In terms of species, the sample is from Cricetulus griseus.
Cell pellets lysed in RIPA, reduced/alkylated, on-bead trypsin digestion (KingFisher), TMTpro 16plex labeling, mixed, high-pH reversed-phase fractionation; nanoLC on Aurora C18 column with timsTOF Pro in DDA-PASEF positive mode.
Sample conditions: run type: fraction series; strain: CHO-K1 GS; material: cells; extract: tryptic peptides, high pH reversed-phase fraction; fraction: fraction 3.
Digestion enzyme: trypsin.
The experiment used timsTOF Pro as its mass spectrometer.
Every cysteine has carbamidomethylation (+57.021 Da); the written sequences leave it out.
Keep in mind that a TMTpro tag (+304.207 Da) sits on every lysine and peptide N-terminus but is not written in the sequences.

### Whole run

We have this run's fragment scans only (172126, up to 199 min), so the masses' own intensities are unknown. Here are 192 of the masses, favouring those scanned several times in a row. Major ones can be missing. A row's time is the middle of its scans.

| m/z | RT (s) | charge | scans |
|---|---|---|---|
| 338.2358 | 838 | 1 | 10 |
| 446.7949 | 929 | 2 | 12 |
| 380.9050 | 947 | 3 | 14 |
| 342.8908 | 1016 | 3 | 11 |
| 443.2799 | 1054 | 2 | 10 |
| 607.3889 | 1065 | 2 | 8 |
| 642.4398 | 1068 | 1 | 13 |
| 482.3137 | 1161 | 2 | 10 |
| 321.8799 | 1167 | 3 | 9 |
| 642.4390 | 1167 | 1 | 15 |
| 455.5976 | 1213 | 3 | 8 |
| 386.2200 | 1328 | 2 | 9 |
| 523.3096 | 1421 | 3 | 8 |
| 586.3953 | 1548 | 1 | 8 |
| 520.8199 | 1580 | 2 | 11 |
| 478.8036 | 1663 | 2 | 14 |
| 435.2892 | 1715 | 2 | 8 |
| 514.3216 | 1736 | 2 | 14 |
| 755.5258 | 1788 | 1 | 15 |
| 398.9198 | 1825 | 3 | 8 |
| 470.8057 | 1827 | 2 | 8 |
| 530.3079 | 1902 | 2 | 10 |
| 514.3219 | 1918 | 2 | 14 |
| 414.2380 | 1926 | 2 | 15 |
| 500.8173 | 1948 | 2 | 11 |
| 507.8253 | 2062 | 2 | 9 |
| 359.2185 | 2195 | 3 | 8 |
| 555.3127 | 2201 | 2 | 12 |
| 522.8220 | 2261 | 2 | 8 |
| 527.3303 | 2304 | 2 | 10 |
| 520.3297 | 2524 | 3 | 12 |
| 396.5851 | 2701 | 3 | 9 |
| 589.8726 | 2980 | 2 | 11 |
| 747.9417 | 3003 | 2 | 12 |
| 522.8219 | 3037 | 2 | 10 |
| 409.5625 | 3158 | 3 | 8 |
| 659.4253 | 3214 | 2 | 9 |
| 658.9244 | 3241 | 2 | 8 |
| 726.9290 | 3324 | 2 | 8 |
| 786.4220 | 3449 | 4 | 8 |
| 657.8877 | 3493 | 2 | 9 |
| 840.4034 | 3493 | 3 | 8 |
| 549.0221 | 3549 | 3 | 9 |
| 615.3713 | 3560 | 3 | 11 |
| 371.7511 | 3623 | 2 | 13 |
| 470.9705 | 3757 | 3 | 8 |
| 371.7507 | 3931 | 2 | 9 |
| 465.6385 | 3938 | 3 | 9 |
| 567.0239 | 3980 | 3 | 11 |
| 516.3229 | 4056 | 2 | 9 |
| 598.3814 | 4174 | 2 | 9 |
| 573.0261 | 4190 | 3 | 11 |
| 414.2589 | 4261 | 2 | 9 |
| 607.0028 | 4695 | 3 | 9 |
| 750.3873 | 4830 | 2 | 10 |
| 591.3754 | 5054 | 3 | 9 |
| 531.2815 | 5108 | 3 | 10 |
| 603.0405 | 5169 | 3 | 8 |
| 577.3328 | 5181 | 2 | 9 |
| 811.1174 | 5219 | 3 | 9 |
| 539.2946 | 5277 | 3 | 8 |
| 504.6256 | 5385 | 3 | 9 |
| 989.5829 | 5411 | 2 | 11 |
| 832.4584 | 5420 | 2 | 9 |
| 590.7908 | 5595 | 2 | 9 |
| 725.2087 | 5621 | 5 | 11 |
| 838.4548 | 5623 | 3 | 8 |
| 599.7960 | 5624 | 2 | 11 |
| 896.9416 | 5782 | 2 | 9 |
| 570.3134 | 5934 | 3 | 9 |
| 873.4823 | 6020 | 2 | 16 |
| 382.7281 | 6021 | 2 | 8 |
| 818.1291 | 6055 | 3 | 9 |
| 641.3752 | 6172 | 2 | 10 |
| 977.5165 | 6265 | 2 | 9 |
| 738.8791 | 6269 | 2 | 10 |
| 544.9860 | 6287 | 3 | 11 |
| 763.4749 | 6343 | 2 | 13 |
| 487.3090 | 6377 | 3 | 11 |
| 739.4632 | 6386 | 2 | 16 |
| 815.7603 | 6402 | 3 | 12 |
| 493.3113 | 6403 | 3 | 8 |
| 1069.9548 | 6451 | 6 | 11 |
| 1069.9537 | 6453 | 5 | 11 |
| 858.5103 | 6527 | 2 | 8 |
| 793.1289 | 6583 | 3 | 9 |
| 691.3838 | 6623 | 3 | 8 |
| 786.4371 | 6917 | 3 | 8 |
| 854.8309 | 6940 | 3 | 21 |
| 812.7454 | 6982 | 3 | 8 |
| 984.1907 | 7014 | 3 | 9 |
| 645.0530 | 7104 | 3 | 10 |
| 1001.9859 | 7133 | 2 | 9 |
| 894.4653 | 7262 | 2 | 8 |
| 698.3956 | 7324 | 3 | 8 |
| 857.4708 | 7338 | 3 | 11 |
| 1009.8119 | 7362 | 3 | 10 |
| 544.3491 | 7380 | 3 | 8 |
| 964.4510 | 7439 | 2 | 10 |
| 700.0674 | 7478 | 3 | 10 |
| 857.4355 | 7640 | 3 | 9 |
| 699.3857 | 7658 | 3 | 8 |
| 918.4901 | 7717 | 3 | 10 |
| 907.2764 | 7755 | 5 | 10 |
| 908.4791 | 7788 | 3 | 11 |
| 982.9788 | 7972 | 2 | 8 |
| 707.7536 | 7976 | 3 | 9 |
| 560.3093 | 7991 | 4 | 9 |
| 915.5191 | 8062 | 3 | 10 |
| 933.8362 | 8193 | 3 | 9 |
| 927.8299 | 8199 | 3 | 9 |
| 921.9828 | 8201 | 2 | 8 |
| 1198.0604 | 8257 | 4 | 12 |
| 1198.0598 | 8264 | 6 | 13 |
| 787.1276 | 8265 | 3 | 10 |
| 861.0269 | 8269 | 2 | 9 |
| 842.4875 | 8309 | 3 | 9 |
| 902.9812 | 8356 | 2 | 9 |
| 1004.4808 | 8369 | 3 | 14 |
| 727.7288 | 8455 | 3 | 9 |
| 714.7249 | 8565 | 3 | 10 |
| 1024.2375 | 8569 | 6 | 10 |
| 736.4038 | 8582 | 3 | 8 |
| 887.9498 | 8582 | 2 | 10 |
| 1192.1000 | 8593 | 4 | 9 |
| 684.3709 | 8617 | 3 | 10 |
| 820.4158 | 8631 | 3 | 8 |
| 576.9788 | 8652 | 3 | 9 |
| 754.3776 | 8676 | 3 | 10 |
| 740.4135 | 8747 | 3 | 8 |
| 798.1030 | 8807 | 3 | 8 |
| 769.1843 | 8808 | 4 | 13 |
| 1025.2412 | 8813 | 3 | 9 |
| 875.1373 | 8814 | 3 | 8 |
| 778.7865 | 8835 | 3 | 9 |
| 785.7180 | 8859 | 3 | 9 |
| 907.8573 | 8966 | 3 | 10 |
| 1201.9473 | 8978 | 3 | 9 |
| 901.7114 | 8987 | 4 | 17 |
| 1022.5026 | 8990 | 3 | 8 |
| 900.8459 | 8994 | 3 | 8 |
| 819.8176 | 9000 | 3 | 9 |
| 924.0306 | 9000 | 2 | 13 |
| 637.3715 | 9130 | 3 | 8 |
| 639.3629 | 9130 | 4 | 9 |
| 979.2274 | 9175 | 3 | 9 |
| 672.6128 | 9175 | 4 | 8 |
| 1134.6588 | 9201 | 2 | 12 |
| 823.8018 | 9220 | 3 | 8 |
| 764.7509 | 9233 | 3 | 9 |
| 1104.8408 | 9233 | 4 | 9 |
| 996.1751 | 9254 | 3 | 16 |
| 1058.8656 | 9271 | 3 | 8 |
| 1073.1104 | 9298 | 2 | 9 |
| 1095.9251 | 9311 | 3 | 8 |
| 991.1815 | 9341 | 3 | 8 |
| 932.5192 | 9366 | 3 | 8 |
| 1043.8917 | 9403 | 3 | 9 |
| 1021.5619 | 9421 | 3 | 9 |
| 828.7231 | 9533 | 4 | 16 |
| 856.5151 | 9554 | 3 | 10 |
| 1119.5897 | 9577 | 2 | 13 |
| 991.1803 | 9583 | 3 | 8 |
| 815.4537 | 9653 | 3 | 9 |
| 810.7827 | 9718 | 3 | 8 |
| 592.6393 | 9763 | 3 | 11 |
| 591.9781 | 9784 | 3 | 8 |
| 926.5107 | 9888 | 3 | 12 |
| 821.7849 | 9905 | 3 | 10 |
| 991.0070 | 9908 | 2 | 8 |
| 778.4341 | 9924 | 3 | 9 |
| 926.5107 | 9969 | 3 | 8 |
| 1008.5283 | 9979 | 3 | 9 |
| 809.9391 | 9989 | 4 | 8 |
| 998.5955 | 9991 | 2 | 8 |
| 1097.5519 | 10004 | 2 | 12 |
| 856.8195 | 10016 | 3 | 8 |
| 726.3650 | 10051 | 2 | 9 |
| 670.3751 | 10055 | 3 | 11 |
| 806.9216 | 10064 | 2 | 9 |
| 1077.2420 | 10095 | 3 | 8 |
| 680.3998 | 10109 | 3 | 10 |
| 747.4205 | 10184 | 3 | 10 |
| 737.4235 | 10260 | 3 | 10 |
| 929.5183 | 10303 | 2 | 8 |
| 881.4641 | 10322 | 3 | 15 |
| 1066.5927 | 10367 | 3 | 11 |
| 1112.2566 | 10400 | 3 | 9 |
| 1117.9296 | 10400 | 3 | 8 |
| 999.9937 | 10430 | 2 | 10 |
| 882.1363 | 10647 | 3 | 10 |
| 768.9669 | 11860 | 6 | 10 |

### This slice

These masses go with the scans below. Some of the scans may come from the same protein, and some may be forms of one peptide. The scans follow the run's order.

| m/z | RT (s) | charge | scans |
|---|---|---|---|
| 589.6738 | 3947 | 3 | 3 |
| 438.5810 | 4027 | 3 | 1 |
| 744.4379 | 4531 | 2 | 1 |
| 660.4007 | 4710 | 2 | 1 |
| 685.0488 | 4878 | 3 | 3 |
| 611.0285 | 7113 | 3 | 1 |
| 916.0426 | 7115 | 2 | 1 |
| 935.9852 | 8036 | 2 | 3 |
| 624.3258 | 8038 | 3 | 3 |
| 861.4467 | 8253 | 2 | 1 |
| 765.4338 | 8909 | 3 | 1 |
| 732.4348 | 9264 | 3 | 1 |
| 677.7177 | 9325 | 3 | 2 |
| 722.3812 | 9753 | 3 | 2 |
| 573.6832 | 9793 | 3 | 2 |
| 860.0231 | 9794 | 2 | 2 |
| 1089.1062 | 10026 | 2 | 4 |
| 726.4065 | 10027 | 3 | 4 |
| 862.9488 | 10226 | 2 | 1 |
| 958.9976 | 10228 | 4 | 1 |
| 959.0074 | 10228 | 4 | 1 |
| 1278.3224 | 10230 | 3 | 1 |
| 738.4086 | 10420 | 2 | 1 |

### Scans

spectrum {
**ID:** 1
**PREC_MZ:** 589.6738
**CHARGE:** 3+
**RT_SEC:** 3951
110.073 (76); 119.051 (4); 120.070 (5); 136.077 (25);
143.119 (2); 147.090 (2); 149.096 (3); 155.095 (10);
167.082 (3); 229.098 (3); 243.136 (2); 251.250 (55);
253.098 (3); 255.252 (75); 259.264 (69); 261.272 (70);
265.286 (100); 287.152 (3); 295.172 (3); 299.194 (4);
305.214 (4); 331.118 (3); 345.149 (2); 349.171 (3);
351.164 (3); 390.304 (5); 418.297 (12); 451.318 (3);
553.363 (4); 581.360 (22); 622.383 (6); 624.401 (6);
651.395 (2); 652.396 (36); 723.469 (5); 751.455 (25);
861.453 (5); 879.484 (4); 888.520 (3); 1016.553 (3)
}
Best match: LYAVHQEGNK
Confidence: very high
Protein: T-complex protein 1 subunit theta (Cct8, A0A8C2QC84)
Explained peaks: [(110.073, "immonium H"), (136.077, "immonium Y"), (305.214, "tag ion"), (390.304, "a1"), (418.297, "b1"), (451.318, "y1"), (553.363, "a2"), (581.360, "b2"), (622.383, "y3"), (624.401, "a3"), (652.396, "b3"), (879.484, "y5"), (888.520, "b5")]

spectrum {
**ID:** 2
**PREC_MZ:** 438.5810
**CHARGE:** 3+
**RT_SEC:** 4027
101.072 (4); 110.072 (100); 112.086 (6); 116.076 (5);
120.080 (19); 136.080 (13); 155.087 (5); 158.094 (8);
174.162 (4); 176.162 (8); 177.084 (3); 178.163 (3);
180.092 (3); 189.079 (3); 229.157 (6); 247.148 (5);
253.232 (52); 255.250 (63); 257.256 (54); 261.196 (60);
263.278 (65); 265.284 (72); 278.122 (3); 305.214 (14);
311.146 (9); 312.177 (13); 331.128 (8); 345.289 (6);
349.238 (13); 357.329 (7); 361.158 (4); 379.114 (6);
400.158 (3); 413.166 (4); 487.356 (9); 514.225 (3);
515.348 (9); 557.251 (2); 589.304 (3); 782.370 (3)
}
Best match: unidentified

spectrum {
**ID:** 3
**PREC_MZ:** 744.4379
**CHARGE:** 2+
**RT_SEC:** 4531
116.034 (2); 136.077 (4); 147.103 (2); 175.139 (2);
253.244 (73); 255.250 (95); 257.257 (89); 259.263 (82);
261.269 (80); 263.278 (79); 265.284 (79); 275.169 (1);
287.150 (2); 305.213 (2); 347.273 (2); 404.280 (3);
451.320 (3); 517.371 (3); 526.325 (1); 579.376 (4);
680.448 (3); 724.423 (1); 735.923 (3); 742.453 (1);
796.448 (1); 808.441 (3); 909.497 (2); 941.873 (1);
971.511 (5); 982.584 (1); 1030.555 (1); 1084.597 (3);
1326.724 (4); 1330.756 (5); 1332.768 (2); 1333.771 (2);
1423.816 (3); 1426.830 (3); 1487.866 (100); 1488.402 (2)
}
Best match: VIYNDQK
Confidence: low
Other contenders: VLSSMSQK - very low
The evidence is split between these peptides.
Protein: Ubiquitin carboxyl-terminal hydrolase (Usp5, A0A8C2QCW6), if the peptide is right
Explained peaks, assuming the first: [(136.077, "immonium Y"), (305.213, "tag ion"), (404.280, "b1"), (451.320, "y1"), (517.371, "b2"), (579.376, "y2"), (735.923, "precursor-NH3^2+"), (808.441, "y4"), (909.497, "b5"), (971.511, "y5"), (1084.597, "y6"), (1487.866, "precursor")]

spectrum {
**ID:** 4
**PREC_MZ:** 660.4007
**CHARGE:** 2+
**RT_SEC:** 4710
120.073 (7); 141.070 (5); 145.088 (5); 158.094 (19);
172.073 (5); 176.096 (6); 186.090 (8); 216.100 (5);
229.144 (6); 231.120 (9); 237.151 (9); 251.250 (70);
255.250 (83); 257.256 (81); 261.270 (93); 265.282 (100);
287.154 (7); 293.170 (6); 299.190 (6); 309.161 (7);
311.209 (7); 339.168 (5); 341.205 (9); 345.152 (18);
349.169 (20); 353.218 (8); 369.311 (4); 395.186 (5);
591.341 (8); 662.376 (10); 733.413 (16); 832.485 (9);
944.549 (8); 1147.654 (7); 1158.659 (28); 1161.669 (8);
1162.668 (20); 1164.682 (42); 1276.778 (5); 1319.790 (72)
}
Best match: ATNAAVTVLR
Confidence: high
Protein: T-complex protein 1 subunit theta (Cct8, A0A8C2QC84)
Explained peaks: [(158.094, "y1-NH3"), (591.341, "b3"), (662.376, "b4"), (733.413, "b5"), (832.485, "b6"), (944.549, "y9"), (1319.790, "precursor")]

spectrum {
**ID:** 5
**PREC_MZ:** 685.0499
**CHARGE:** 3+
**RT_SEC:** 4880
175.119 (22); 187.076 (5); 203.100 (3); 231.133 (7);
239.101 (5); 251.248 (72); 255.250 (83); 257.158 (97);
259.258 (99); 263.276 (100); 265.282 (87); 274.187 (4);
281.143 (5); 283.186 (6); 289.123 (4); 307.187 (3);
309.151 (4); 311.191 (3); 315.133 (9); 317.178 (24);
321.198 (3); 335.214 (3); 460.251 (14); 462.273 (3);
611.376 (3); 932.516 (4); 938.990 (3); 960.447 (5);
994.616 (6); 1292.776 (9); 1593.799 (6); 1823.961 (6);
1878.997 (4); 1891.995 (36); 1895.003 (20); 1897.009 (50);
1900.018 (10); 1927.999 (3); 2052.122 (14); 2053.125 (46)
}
Best match: KQEVQAWDGEVR
Confidence: very high
Protein: Ubiquitin carboxyl-terminal hydrolase (Usp5, A0A8C2QCW6)
Explained peaks: [(175.119, "y1"), (257.158, "y2-NH3"), (274.187, "y2"), (460.251, "y4"), (611.376, "b5^2+"), (960.447, "y8"), (994.616, "b3"), (1292.776, "b6"), (2053.125, "precursor")]

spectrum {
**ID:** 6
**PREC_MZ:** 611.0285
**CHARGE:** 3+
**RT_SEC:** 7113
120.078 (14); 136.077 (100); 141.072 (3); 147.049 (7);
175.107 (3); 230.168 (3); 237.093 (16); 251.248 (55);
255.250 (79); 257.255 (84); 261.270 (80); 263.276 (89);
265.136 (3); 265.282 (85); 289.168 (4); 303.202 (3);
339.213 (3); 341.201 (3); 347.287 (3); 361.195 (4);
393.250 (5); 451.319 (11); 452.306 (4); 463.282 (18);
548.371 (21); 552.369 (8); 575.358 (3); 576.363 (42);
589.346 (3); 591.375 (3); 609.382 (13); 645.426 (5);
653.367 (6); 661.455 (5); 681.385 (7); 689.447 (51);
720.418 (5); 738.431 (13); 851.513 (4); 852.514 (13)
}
Best match: TGIIYQIEGTK
Confidence: very high
Protein: Calcium activated nucleotidase 1 (Cant1, A0A8C2MGA9)
Explained peaks: [(136.077, "immonium Y"), (451.319, "y1"), (463.282, "b2"), (548.371, "a3"), (552.369, "y2"), (576.363, "b3"), (591.375, "y3-H2O"), (609.382, "y3"), (661.455, "a4"), (689.447, "b4"), (720.418, "y4-H2O"), (738.431, "y4"), (851.513, "y5"), (852.514, "b5")]

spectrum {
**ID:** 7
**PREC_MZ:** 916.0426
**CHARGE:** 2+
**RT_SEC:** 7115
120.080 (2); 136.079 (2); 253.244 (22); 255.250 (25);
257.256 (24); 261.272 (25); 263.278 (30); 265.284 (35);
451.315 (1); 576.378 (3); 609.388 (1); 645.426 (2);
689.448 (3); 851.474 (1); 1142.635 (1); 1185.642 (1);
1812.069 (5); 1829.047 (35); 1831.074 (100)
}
Same neutral mass as scan 6, in a different charge state and at about the same time. Shared peaks include scan 6's b4, y1 and y3.
Best match: TGIIYQIEGTK
Confidence: high
Protein: Calcium activated nucleotidase 1 (Cant1, A0A8C2MGA9)
Explained peaks: [(451.315, "y1"), (576.378, "b3"), (609.388, "y3"), (689.448, "b4"), (1142.635, "y7"), (1831.074, "precursor")]

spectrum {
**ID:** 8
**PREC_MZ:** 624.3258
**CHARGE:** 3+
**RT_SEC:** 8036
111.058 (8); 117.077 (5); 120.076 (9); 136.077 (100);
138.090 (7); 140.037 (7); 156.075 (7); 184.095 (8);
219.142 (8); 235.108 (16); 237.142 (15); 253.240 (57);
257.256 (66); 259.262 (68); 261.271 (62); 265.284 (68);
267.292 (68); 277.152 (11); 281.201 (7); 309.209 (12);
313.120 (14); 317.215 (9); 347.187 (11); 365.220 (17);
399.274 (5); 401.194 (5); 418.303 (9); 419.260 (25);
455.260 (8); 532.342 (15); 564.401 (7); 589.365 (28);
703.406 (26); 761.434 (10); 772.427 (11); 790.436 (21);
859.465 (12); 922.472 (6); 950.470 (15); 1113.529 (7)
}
Best match: NLGNSCYLNSVVQV
Confidence: very high
Protein: Ubiquitin carboxyl-terminal hydrolase (Usp5, A0A8C2QCW6)
Explained peaks: [(136.077, "immonium Y"), (419.260, "b1"), (532.342, "b2"), (589.365, "b3"), (703.406, "b4"), (772.427, "b5-H2O"), (790.436, "b5"), (922.472, "a6"), (950.470, "b6"), (1113.529, "b7")]

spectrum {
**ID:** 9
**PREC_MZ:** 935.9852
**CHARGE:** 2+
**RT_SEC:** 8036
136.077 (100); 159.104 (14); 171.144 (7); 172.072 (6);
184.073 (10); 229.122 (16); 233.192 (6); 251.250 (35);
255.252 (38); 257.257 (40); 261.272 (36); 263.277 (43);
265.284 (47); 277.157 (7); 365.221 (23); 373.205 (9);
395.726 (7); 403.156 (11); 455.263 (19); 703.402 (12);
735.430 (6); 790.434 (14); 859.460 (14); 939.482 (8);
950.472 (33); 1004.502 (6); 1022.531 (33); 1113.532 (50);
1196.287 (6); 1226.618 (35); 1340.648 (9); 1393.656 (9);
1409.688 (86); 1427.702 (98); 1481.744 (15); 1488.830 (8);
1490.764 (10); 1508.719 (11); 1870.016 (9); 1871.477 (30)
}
The same neutral mass as scan 8, at another charge and at about the same time. The peaks in common include scan 8's b4, b5, b6 and b7.
Best match: NLGNSCYLNSVVQV
Confidence: very high
Protein: Ubiquitin carboxyl-terminal hydrolase (Usp5, A0A8C2QCW6)
Explained peaks: [(136.077, "immonium Y"), (172.072, "internal GN"), (229.122, "y2-NH3"), (277.157, "internal YL"), (703.402, "b4"), (790.434, "b5"), (950.472, "b6"), (1113.532, "b7"), (1226.618, "b8"), (1340.648, "b9"), (1409.688, "b10-H2O"), (1427.702, "b10"), (1508.719, "b11-H2O")]

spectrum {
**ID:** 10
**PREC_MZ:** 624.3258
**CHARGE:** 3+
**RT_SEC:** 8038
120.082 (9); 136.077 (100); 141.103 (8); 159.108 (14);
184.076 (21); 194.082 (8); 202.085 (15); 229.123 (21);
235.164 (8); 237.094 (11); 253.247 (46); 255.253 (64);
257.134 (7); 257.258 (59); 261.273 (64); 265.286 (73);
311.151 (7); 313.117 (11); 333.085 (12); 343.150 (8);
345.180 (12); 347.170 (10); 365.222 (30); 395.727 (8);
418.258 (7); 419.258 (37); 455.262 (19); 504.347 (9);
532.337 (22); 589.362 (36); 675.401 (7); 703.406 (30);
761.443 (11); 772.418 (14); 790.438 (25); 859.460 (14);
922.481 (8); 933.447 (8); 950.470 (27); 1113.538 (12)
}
The same precursor as scan 8 and at about the same time. Recurring here: that scan's b1, b2, b3, b4, b5, b6 and b7.
Best match: NLGNSCYLNSVVQV
Confidence: very high
Protein: Ubiquitin carboxyl-terminal hydrolase (Usp5, A0A8C2QCW6)
Explained peaks: [(136.077, "immonium Y"), (419.258, "b1"), (504.347, "a2"), (532.337, "b2"), (589.362, "b3"), (703.406, "b4"), (790.438, "b5"), (933.447, "b6-NH3"), (950.470, "b6"), (1113.538, "b7")]

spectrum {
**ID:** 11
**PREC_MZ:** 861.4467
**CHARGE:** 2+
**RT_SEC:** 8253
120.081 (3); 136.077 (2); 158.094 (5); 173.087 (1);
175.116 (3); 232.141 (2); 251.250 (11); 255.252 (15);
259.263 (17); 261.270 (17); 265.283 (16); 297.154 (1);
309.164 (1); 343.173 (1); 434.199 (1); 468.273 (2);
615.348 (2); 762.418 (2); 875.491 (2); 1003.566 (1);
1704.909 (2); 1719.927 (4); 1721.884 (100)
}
Best match: YFFLQAVDSDGR
Confidence: high
Protein: KDEL motif-containing protein 2 (Poglut3, A0A061I344)
Explained peaks: [(120.081, "immonium F"), (136.077, "immonium Y"), (158.094, "y1-NH3"), (175.116, "y1"), (232.141, "y2"), (434.199, "y4"), (468.273, "b1"), (615.348, "b2"), (762.418, "b3"), (875.491, "b4"), (1003.566, "b5"), (1721.884, "precursor")]

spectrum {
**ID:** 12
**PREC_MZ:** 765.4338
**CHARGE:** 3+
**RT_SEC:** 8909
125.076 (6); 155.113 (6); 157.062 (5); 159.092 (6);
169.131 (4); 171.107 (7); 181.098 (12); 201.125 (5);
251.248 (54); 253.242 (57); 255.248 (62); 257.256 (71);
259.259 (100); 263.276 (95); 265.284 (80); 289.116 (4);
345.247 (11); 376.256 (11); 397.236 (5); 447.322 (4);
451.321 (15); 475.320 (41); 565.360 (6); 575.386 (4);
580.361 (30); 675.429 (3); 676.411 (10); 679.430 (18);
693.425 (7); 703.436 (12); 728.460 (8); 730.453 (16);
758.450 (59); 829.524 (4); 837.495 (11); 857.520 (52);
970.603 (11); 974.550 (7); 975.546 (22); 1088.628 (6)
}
Best match: AVPWVILSDGDGTVEK
Confidence: very high
Protein: Calcium activated nucleotidase 1 (Cant1, A0A8C2MGA9)
Explained peaks: [(159.092, "immonium W"), (447.322, "a2"), (451.321, "y1"), (475.320, "b2"), (580.361, "y2"), (679.430, "y3"), (730.453, "a4"), (758.450, "b4"), (829.524, "a5"), (837.495, "y5"), (857.520, "b5"), (970.603, "b6")]

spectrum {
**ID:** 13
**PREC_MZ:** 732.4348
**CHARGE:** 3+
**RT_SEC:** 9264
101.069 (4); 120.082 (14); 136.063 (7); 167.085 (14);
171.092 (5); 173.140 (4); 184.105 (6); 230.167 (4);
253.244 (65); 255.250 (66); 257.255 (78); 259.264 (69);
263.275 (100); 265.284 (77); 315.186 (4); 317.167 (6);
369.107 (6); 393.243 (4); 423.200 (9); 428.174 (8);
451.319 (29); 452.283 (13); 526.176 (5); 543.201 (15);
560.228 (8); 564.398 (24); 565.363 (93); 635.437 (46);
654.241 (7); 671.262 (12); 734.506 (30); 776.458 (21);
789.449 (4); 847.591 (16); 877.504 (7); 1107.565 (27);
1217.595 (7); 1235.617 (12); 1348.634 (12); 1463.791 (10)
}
Best match: FIPNTDDQIIVALK
Confidence: very high
Protein: Calcium activated nucleotidase 1 (Cant1, A0A8C2MGA9)
Explained peaks: [(101.069, "immonium Q"), (120.082, "immonium F"), (428.174, "internal PNTD"), (451.319, "y1"), (452.283, "b1"), (543.201, "internal PNTDD"), (564.398, "y2"), (565.363, "b2"), (635.437, "y3"), (671.262, "internal PNTDDQ"), (734.506, "y4"), (776.458, "b4"), (847.591, "y5"), (877.504, "b5"), (1107.565, "b7"), (1217.595, "b8-H2O"), (1235.617, "b8")]

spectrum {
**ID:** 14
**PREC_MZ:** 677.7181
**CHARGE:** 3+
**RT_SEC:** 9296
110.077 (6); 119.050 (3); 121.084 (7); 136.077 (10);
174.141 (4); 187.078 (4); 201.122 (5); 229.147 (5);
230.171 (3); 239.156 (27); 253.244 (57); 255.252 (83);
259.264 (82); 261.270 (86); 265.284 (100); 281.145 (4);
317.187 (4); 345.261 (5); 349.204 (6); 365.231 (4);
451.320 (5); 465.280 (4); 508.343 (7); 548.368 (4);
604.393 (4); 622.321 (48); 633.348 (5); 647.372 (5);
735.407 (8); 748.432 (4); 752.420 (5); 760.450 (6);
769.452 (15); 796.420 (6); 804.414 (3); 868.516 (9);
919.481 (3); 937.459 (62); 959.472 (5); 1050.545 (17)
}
Best match: GMELSDLIVFNGK
Confidence: very high
Protein: Calcium activated nucleotidase 1 (Cant1, A0A8C2MGA9)
Explained peaks: [(451.320, "y1"), (465.280, "a2"), (508.343, "y2"), (622.321, "b3"), (735.407, "b4"), (752.420, "y4-NH3"), (769.452, "y4"), (804.414, "b5-H2O"), (868.516, "y5"), (937.459, "b6"), (1050.545, "b7")]

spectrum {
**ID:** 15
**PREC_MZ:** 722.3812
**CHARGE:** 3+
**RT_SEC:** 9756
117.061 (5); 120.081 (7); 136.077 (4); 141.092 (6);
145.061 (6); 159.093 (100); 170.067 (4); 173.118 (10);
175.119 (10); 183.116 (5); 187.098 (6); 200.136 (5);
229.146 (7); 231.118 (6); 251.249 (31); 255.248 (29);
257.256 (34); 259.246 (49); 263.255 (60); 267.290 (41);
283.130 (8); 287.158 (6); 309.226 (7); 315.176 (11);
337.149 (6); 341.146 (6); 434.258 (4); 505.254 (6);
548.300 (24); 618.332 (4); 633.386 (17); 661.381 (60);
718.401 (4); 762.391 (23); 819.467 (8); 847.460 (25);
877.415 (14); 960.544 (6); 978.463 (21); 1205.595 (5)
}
Best match: ENLWLNLTDGSILCGR
Confidence: very high
Protein: Ubiquitin carboxyl-terminal hydrolase (Usp5, A0A8C2QCW6)
Explained peaks: [(145.061, "internal GS"), (159.093, "immonium W"), (175.119, "y1"), (434.258, "b1"), (505.254, "y4"), (548.300, "b2"), (618.332, "y5"), (633.386, "a3"), (661.381, "b3"), (762.391, "y7"), (819.467, "a4"), (847.460, "b4"), (877.415, "y8"), (960.544, "b5"), (978.463, "y9"), (1205.595, "y11")]

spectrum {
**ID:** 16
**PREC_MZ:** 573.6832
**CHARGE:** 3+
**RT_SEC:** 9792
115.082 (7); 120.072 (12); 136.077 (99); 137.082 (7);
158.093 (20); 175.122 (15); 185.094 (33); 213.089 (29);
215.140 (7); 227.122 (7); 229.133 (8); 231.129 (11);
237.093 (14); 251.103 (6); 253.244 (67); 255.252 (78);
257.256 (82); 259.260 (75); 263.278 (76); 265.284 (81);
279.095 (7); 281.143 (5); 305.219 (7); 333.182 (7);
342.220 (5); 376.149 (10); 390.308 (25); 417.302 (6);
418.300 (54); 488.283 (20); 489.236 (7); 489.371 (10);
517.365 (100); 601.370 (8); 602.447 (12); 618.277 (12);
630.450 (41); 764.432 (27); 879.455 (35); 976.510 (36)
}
Best match: IVILPDYLEIAR
Confidence: very high
Protein: Ubiquitin carboxyl-terminal hydrolase (Usp5, A0A8C2QCW6)
Explained peaks: [(136.077, "immonium Y"), (137.082, "immonium Y 13C"), (158.093, "y1-NH3"), (175.122, "y1"), (185.094, "internal PD-CO"), (213.089, "internal PD"), (229.133, "y2-NH3"), (342.220, "y3-NH3"), (376.149, "internal PDY"), (390.308, "a1"), (418.300, "b1"), (488.283, "y4"), (489.236, "internal LPDY"), (489.371, "a2"), (517.365, "b2"), (601.370, "y5"), (602.447, "a3"), (618.277, "internal PDYLE"), (630.450, "b3"), (764.432, "y6"), (879.455, "y7"), (976.510, "y8")]

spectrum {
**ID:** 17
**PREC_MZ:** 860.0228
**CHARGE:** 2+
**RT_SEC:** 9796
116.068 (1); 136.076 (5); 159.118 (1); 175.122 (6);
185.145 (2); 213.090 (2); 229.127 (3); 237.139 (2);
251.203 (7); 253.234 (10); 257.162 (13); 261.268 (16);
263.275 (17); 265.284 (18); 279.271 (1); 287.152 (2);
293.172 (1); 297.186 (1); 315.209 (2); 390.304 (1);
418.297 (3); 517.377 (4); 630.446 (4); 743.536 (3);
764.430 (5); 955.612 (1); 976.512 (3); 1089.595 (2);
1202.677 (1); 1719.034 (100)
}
The same neutral mass as scan 16, in a different charge state and at about the same time. Recurring here: that scan's b1, b3, y1, y6 and y8.
Best match: IVILPDYLEIAR
Confidence: very high
Protein: Ubiquitin carboxyl-terminal hydrolase (Usp5, A0A8C2QCW6)
Explained peaks: [(136.076, "immonium Y"), (175.122, "y1"), (229.127, "y2-NH3"), (390.304, "a1"), (418.297, "b1"), (630.446, "b3"), (743.536, "b4"), (764.430, "y6"), (955.612, "b6"), (976.512, "y8"), (1089.595, "y9"), (1202.677, "y10"), (1719.034, "precursor")]

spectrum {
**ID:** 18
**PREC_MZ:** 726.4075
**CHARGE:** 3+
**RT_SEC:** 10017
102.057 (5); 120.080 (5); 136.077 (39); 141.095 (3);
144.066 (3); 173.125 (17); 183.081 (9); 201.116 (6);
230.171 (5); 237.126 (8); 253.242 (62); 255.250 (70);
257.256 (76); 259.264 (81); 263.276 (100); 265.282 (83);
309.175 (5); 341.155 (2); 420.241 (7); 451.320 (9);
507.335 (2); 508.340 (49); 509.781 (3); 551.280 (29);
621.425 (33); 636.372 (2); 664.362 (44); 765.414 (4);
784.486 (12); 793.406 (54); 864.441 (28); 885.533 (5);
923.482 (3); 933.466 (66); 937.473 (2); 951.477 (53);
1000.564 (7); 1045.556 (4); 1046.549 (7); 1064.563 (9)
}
Best match: DMLEASILDTYLGK
Confidence: very high
Protein: T-complex protein 1 subunit theta (Cct8, A0A8C2QC84)
Explained peaks: [(136.077, "immonium Y"), (420.241, "b1"), (451.320, "y1"), (508.340, "y2"), (551.280, "b2"), (621.425, "y3"), (636.372, "a3"), (664.362, "b3"), (765.414, "a4"), (784.486, "y4"), (793.406, "b4"), (864.441, "b5"), (885.533, "y5"), (923.482, "a6"), (933.466, "b6-H2O"), (951.477, "b6"), (1000.564, "y6"), (1046.549, "b7-H2O"), (1064.563, "b7")]

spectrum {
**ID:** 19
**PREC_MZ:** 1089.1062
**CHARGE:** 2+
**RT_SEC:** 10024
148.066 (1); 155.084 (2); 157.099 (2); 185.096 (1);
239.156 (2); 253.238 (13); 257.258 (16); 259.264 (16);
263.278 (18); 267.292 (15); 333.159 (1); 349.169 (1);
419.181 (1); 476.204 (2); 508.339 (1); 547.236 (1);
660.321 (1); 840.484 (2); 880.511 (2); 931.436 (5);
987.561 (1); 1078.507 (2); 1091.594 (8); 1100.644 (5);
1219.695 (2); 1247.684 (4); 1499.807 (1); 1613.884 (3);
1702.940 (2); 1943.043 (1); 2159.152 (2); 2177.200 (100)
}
Best match: DMLEASILDTYLGK
Confidence: low
Protein: T-complex protein 1 subunit theta (Cct8, A0A8C2QC84), if the peptide is right
Explained peaks: [(508.339, "y2"), (2177.200, "precursor")]

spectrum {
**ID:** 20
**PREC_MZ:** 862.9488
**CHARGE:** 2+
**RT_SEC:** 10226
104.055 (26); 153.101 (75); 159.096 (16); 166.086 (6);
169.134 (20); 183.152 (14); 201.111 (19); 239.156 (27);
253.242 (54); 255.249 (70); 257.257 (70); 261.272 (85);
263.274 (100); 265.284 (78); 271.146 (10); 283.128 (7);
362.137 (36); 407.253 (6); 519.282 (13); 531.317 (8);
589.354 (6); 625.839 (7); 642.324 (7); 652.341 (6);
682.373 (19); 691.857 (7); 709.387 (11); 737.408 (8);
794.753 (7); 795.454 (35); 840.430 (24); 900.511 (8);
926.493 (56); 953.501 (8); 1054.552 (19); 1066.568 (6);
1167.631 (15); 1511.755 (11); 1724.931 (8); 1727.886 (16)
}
Best match: VDYIMQLPVPMD
Confidence: very high
Protein: Ubiquitin carboxyl-terminal hydrolase (Usp5, A0A8C2QCW6)
Explained peaks: [(362.137, "y3"), (682.373, "b3"), (795.454, "b4"), (926.493, "b5"), (1054.552, "b6"), (1167.631, "b7")]

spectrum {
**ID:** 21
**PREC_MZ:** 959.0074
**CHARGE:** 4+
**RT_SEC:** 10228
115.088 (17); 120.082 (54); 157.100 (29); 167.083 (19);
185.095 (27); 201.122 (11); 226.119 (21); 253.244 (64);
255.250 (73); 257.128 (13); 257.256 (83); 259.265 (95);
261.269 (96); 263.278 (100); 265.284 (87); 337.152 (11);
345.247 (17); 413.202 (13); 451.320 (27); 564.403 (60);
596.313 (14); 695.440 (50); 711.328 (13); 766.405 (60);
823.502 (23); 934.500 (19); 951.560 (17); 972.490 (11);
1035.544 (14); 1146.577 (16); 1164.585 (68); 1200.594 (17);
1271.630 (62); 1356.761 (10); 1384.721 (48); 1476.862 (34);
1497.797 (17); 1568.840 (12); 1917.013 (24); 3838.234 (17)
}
Best match: TLSCPATEPQIEQDFTSFPSIDLQQMLK
Confidence: high
Protein: KDEL motif-containing protein 2 (Poglut3, A0A061I344)
Explained peaks: [(120.082, "immonium F"), (413.202, "internal PSID"), (451.320, "y1"), (564.403, "y2"), (695.440, "y3"), (711.328, "internal PQIEQD"), (766.405, "b4"), (823.502, "y4"), (934.500, "b6"), (951.560, "y5"), (1035.544, "b7"), (1146.577, "b8-H2O"), (1164.585, "b8")]
Likely also present: EHMGNVVEALIALTN, charge 2, m/z 958.02; its peaks: b6 972.490, b8 1200.594, b9 1271.630, b10 1384.721, b11 1497.797, b12 1568.840

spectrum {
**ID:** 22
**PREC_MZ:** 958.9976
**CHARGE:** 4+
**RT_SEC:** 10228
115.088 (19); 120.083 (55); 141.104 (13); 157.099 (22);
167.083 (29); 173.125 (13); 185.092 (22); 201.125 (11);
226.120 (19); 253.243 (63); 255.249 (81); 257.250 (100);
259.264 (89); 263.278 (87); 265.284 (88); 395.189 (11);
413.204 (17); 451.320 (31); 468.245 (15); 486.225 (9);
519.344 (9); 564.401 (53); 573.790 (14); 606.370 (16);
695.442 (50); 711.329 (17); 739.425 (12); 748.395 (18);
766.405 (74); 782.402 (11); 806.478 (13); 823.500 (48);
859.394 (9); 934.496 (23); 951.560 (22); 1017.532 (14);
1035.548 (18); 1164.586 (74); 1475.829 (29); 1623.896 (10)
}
The same precursor as scan 21 and at about the same time. The peaks in common include scan 21's b6, b7, b8, y1, y2, y3, y4 and y5.
Best match: TLSCPATEPQIEQDFTSFPSIDLQQMLK
Confidence: high
Protein: KDEL motif-containing protein 2 (Poglut3, A0A061I344)
Explained peaks: [(413.204, "internal PSID"), (451.320, "y1"), (468.245, "internal EPQI"), (519.344, "b2"), (564.401, "y2"), (606.370, "b3"), (695.442, "y3"), (711.329, "internal PQIEQD"), (748.395, "b4-H2O"), (766.405, "b4"), (806.478, "y4-NH3"), (823.500, "y4"), (934.496, "b6"), (951.560, "y5"), (1017.532, "b7-H2O"), (1035.548, "b7"), (1164.586, "b8"), (1623.896, "y11")]

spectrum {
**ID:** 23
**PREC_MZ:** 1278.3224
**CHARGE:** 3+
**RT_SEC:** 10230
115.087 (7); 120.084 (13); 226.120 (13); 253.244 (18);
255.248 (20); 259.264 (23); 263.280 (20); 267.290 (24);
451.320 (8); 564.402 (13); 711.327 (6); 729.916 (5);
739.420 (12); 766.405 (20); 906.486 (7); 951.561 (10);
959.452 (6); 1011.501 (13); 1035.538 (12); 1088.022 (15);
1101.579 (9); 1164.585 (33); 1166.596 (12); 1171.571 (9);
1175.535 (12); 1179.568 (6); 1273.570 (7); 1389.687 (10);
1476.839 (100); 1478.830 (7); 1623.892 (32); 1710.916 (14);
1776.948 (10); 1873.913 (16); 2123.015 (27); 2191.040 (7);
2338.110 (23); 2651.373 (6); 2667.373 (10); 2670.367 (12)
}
The same neutral mass as scan 22, in a different charge state and at about the same time. Recurring here: scan 22's b4, b7, b8, y1, y2, y5 and y11.
Best match: TLSCPATEPQIEQDFTSFPSIDLQQMLK
Confidence: high
Protein: KDEL motif-containing protein 2 (Poglut3, A0A061I344)
Explained peaks: [(451.320, "y1"), (564.402, "y2"), (711.327, "internal PQIEQD"), (729.916, "y10-H2O^2+"), (766.405, "b4"), (906.486, "y13^2+"), (951.561, "y5"), (1035.538, "b7"), (1101.579, "y16^2+"), (1164.585, "b8"), (1389.687, "b10"), (1476.839, "y10"), (1623.892, "y11"), (1710.916, "y12"), (2123.015, "b16"), (2651.373, "y20-H2O")]

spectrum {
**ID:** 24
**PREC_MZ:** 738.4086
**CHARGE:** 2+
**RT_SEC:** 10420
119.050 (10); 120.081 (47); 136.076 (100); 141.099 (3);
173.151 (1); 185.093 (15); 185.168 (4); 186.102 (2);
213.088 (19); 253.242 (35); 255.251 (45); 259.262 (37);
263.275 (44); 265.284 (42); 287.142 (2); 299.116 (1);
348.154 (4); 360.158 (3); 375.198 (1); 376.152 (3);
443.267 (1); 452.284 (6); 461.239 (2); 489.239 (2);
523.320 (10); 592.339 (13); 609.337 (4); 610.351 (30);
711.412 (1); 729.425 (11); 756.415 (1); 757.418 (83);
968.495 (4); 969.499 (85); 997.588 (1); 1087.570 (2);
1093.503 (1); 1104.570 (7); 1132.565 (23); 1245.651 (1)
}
Best match: FASFPDYLVI
Confidence: very high
Protein: Ubiquitin carboxyl-terminal hydrolase (Usp5, A0A8C2QCW6)
Explained peaks: [(120.081, "immonium F"), (136.076, "immonium Y"), (185.093, "internal PD-CO"), (213.088, "internal PD"), (360.158, "internal FPD"), (376.152, "internal PDY"), (452.284, "b1"), (523.320, "b2"), (592.339, "b3-H2O"), (610.351, "b3"), (729.425, "a4"), (757.418, "b4"), (969.499, "b6"), (1104.570, "a7"), (1132.565, "b7"), (1245.651, "b8")]

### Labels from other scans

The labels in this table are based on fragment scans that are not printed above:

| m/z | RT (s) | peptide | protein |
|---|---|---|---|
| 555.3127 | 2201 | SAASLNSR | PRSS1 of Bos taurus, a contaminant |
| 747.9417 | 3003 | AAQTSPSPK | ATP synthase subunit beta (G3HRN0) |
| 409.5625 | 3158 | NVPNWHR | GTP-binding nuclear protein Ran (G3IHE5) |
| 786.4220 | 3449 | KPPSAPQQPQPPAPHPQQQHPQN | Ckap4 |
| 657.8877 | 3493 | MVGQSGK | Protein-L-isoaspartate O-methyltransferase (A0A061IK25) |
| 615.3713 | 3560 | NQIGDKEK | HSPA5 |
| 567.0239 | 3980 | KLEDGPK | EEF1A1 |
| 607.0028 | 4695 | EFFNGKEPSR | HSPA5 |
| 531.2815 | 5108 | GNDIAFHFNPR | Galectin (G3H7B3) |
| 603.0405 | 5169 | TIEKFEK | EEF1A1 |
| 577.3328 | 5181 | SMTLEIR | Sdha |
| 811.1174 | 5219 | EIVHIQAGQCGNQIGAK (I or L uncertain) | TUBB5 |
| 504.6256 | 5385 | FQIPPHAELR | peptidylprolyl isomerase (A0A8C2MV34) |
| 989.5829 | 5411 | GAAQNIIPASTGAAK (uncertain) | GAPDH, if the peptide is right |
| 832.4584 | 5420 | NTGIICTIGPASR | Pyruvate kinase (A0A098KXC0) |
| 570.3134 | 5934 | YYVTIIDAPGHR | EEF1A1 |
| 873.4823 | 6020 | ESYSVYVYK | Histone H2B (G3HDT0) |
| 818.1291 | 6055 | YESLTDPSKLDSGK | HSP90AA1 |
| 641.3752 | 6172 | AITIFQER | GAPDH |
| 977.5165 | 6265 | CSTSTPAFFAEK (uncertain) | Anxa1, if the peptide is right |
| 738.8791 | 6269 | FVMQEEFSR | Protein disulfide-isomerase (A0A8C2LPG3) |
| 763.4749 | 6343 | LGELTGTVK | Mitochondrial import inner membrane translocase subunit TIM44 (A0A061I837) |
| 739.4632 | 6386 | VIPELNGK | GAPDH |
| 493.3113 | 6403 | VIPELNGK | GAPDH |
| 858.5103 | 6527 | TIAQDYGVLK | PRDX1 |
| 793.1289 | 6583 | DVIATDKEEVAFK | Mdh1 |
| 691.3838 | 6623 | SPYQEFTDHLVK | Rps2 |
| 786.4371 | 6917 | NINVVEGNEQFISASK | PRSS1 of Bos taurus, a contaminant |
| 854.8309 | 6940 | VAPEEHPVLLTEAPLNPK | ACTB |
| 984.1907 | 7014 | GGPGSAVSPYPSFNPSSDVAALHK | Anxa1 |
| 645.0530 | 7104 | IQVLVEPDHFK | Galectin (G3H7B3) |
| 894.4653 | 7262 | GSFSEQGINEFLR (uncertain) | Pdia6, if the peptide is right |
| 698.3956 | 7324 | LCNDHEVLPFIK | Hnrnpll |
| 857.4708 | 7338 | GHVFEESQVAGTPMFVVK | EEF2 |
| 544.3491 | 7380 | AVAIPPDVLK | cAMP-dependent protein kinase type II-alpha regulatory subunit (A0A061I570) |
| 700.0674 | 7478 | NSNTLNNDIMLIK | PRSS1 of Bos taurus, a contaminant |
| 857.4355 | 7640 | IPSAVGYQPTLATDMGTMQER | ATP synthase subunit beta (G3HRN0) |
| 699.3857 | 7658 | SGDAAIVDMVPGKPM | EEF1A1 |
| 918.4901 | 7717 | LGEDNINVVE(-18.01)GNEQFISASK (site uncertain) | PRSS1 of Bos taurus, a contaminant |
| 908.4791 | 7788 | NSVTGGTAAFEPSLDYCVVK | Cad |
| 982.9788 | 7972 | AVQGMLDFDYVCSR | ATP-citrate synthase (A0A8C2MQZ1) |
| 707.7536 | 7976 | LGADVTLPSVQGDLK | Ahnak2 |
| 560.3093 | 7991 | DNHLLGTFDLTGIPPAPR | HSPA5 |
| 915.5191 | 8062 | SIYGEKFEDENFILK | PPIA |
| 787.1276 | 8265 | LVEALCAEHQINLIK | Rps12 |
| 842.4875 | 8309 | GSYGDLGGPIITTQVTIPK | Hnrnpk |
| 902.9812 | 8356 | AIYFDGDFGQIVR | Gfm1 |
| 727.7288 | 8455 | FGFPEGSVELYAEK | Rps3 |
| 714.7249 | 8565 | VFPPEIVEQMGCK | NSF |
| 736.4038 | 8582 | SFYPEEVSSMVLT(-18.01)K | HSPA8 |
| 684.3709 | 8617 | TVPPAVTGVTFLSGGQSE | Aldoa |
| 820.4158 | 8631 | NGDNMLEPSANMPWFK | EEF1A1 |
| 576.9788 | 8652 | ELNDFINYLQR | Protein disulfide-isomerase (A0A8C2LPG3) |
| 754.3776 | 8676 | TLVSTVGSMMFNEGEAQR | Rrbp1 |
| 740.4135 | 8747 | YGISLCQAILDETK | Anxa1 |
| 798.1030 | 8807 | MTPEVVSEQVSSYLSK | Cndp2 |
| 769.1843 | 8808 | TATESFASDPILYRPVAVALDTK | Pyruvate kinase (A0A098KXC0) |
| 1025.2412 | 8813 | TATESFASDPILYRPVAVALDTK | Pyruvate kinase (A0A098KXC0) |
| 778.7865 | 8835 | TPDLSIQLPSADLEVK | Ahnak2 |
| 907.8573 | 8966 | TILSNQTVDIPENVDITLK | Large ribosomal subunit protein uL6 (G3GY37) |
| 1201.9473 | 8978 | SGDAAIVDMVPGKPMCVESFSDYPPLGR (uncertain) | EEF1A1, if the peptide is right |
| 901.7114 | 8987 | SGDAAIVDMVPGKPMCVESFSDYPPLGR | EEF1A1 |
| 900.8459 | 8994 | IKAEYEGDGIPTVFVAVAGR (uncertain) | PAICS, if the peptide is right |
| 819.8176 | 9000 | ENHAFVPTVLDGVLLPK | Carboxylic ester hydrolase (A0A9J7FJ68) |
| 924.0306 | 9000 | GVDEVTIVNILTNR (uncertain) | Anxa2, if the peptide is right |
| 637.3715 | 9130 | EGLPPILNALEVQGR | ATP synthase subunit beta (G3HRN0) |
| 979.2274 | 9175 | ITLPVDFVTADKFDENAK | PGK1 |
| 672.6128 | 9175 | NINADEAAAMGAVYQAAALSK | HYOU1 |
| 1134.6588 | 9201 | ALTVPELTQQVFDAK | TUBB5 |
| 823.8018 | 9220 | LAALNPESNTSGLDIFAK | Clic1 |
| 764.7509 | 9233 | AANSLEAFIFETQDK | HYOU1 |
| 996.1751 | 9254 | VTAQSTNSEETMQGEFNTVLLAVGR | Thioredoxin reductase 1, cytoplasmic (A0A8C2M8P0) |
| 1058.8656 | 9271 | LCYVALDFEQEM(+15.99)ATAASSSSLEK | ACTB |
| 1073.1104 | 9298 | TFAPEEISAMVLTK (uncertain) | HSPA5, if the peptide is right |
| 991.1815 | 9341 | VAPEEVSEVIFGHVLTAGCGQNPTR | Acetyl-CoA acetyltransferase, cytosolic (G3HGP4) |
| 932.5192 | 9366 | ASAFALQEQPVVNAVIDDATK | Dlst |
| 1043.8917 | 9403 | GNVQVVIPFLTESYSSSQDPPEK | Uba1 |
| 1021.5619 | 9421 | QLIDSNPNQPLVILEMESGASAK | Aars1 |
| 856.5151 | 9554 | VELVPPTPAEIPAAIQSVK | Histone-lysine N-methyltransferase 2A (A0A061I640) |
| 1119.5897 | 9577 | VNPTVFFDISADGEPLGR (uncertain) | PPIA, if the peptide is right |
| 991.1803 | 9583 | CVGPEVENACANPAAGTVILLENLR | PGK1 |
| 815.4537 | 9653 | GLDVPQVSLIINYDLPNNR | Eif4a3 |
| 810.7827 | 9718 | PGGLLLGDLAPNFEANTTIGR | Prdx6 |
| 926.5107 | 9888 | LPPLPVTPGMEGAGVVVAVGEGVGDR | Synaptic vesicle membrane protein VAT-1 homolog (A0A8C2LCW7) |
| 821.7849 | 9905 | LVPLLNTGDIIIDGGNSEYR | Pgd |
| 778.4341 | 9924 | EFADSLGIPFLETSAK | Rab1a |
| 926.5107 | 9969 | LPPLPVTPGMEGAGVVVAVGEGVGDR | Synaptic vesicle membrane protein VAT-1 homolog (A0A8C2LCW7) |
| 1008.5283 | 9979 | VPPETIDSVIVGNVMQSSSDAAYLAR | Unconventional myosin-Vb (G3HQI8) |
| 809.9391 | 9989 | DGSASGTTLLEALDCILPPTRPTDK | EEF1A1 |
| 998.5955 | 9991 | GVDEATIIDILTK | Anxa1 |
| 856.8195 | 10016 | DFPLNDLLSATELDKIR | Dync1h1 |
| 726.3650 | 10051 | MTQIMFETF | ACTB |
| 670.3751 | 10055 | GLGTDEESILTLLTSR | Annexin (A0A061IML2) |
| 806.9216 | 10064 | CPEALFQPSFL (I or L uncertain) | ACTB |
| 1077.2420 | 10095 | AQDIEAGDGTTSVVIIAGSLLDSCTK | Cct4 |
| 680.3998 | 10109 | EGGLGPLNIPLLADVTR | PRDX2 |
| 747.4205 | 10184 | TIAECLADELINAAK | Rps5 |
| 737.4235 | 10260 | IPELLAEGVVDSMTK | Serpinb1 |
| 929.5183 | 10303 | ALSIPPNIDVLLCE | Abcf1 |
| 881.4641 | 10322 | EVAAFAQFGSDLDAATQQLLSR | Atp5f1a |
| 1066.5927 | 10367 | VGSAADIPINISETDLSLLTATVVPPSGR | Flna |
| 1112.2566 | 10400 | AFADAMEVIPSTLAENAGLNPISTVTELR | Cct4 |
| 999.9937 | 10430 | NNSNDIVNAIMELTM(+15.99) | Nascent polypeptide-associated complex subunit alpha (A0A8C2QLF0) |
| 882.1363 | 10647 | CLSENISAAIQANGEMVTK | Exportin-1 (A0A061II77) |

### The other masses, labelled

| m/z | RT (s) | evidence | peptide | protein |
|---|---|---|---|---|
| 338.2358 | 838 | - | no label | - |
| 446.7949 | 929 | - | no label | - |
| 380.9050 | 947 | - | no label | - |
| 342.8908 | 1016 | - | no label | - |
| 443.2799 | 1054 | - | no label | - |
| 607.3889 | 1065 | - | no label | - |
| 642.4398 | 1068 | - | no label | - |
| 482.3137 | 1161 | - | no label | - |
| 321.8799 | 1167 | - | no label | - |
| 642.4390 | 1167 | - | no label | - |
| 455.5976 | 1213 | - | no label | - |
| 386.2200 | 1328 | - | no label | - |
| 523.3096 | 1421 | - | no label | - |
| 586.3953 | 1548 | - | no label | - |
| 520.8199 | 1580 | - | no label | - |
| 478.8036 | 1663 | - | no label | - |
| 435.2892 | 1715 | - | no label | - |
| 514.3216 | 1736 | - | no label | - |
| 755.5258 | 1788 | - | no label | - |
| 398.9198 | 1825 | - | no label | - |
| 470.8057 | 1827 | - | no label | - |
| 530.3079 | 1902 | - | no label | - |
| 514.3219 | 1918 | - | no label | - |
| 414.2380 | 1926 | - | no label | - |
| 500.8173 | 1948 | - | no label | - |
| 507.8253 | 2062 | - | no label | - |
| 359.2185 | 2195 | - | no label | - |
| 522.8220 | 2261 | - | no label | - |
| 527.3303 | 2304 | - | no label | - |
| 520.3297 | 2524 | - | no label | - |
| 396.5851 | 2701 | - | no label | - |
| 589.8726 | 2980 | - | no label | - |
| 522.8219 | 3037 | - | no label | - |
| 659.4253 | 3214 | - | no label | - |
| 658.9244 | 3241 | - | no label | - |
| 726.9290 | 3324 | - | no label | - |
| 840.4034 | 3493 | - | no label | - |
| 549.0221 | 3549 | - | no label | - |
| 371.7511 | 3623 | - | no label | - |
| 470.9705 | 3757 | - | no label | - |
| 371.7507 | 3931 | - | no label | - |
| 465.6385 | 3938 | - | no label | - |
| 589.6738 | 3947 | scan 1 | LYAVHQEGNK | Cct8 |
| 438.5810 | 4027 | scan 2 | no label | - |
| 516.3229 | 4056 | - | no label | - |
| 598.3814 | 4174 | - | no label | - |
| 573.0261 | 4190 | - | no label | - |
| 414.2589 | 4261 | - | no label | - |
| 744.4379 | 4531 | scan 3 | VIYNDQK (uncertain) | Usp5, if the peptide is right |
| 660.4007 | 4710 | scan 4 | ATNAAVTVLR | Cct8 |
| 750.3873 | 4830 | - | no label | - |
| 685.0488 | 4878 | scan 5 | KQEVQAWDGEVR | Usp5 |
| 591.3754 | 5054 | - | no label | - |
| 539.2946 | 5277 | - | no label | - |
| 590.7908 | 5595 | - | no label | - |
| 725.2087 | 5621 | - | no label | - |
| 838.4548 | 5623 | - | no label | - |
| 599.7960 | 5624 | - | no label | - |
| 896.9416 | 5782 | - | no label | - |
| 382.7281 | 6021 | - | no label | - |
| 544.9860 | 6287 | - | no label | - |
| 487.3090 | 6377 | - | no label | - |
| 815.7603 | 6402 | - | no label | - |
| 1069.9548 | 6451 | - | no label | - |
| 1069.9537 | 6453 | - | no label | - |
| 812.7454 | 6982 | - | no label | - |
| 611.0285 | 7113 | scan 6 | TGIIYQIEGTK | Cant1 |
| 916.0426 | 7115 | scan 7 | TGIIYQIEGTK | Cant1 |
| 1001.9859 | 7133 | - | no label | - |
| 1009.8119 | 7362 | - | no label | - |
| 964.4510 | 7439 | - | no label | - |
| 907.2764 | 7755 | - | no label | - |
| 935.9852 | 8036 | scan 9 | NLGNSCYLNSVVQV | Usp5 |
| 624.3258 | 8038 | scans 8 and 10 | NLGNSCYLNSVVQV | Usp5 |
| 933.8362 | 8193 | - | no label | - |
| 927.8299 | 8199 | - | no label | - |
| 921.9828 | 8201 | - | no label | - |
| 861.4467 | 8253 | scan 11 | YFFLQAVDSDGR | Poglut3 |
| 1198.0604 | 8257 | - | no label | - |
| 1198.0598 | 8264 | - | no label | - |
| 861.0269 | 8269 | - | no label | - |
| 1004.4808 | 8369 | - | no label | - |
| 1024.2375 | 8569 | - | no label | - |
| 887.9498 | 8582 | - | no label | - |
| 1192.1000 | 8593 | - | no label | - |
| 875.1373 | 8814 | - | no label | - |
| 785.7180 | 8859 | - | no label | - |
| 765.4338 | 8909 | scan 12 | AVPWVILSDGDGTVEK | Cant1 |
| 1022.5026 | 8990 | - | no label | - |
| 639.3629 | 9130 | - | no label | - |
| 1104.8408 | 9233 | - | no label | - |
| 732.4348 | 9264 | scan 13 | FIPNTDDQIIVALK | Cant1 |
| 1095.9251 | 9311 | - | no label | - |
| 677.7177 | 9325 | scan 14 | GMELSDLIVFNGK | Cant1 |
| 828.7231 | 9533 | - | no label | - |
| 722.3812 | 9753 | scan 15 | ENLWLNLTDGSILCGR | Usp5 |
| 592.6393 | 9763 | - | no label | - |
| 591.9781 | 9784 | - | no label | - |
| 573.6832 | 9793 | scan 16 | IVILPDYLEIAR | Usp5 |
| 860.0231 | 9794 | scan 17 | IVILPDYLEIAR | Usp5 |
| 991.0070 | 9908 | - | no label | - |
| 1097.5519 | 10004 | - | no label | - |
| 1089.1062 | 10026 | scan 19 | DMLEASILDTYLGK (uncertain) | Cct8, if the peptide is right |
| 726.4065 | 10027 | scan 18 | DMLEASILDTYLGK | Cct8 |
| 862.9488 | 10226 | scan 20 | VDYIMQLPVPMD | Usp5 |
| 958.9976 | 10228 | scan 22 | TLSCPATEPQIEQDFTSFPSIDLQQMLK | Poglut3 |
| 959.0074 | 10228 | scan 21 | TLSCPATEPQIEQDFTSFPSIDLQQMLK | Poglut3 |
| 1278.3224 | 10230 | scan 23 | TLSCPATEPQIEQDFTSFPSIDLQQMLK | Poglut3 |
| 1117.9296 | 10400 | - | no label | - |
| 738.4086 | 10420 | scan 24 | FASFPDYLVI | Usp5 |
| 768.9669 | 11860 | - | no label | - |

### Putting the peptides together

- Scans 1, 4 and 18: 3 peptides of T-complex protein 1 subunit theta (Cct8, A0A8C2QC84). These scans cover residues 467-476, 491-504 and 511-520 of its 548 residues. Scan 19 may belong here too.
- Scans 5, 8, 9, 10, 15, 16, 17, 20 and 24: 6 peptides of Ubiquitin carboxyl-terminal hydrolase (Usp5, A0A8C2QCW6). These scans cover residues 122-133, 163-174, 206-221, 330-343, 483-494 and 562-571 of its 858 residues. Scan 3 may belong here too.
- Scans 6, 7, 12, 13 and 14: 4 peptides of Calcium activated nucleotidase 1 (Cant1, A0A8C2MGA9). These scans cover residues 163-175, 183-209 and 382-395 of its 434 residues.
- Scans 11, 21, 22 and 23: 2 peptides of KDEL motif-containing protein 2 (Poglut3, A0A061I344). These scans cover residues 48-59 and 153-180 of its 507 residues.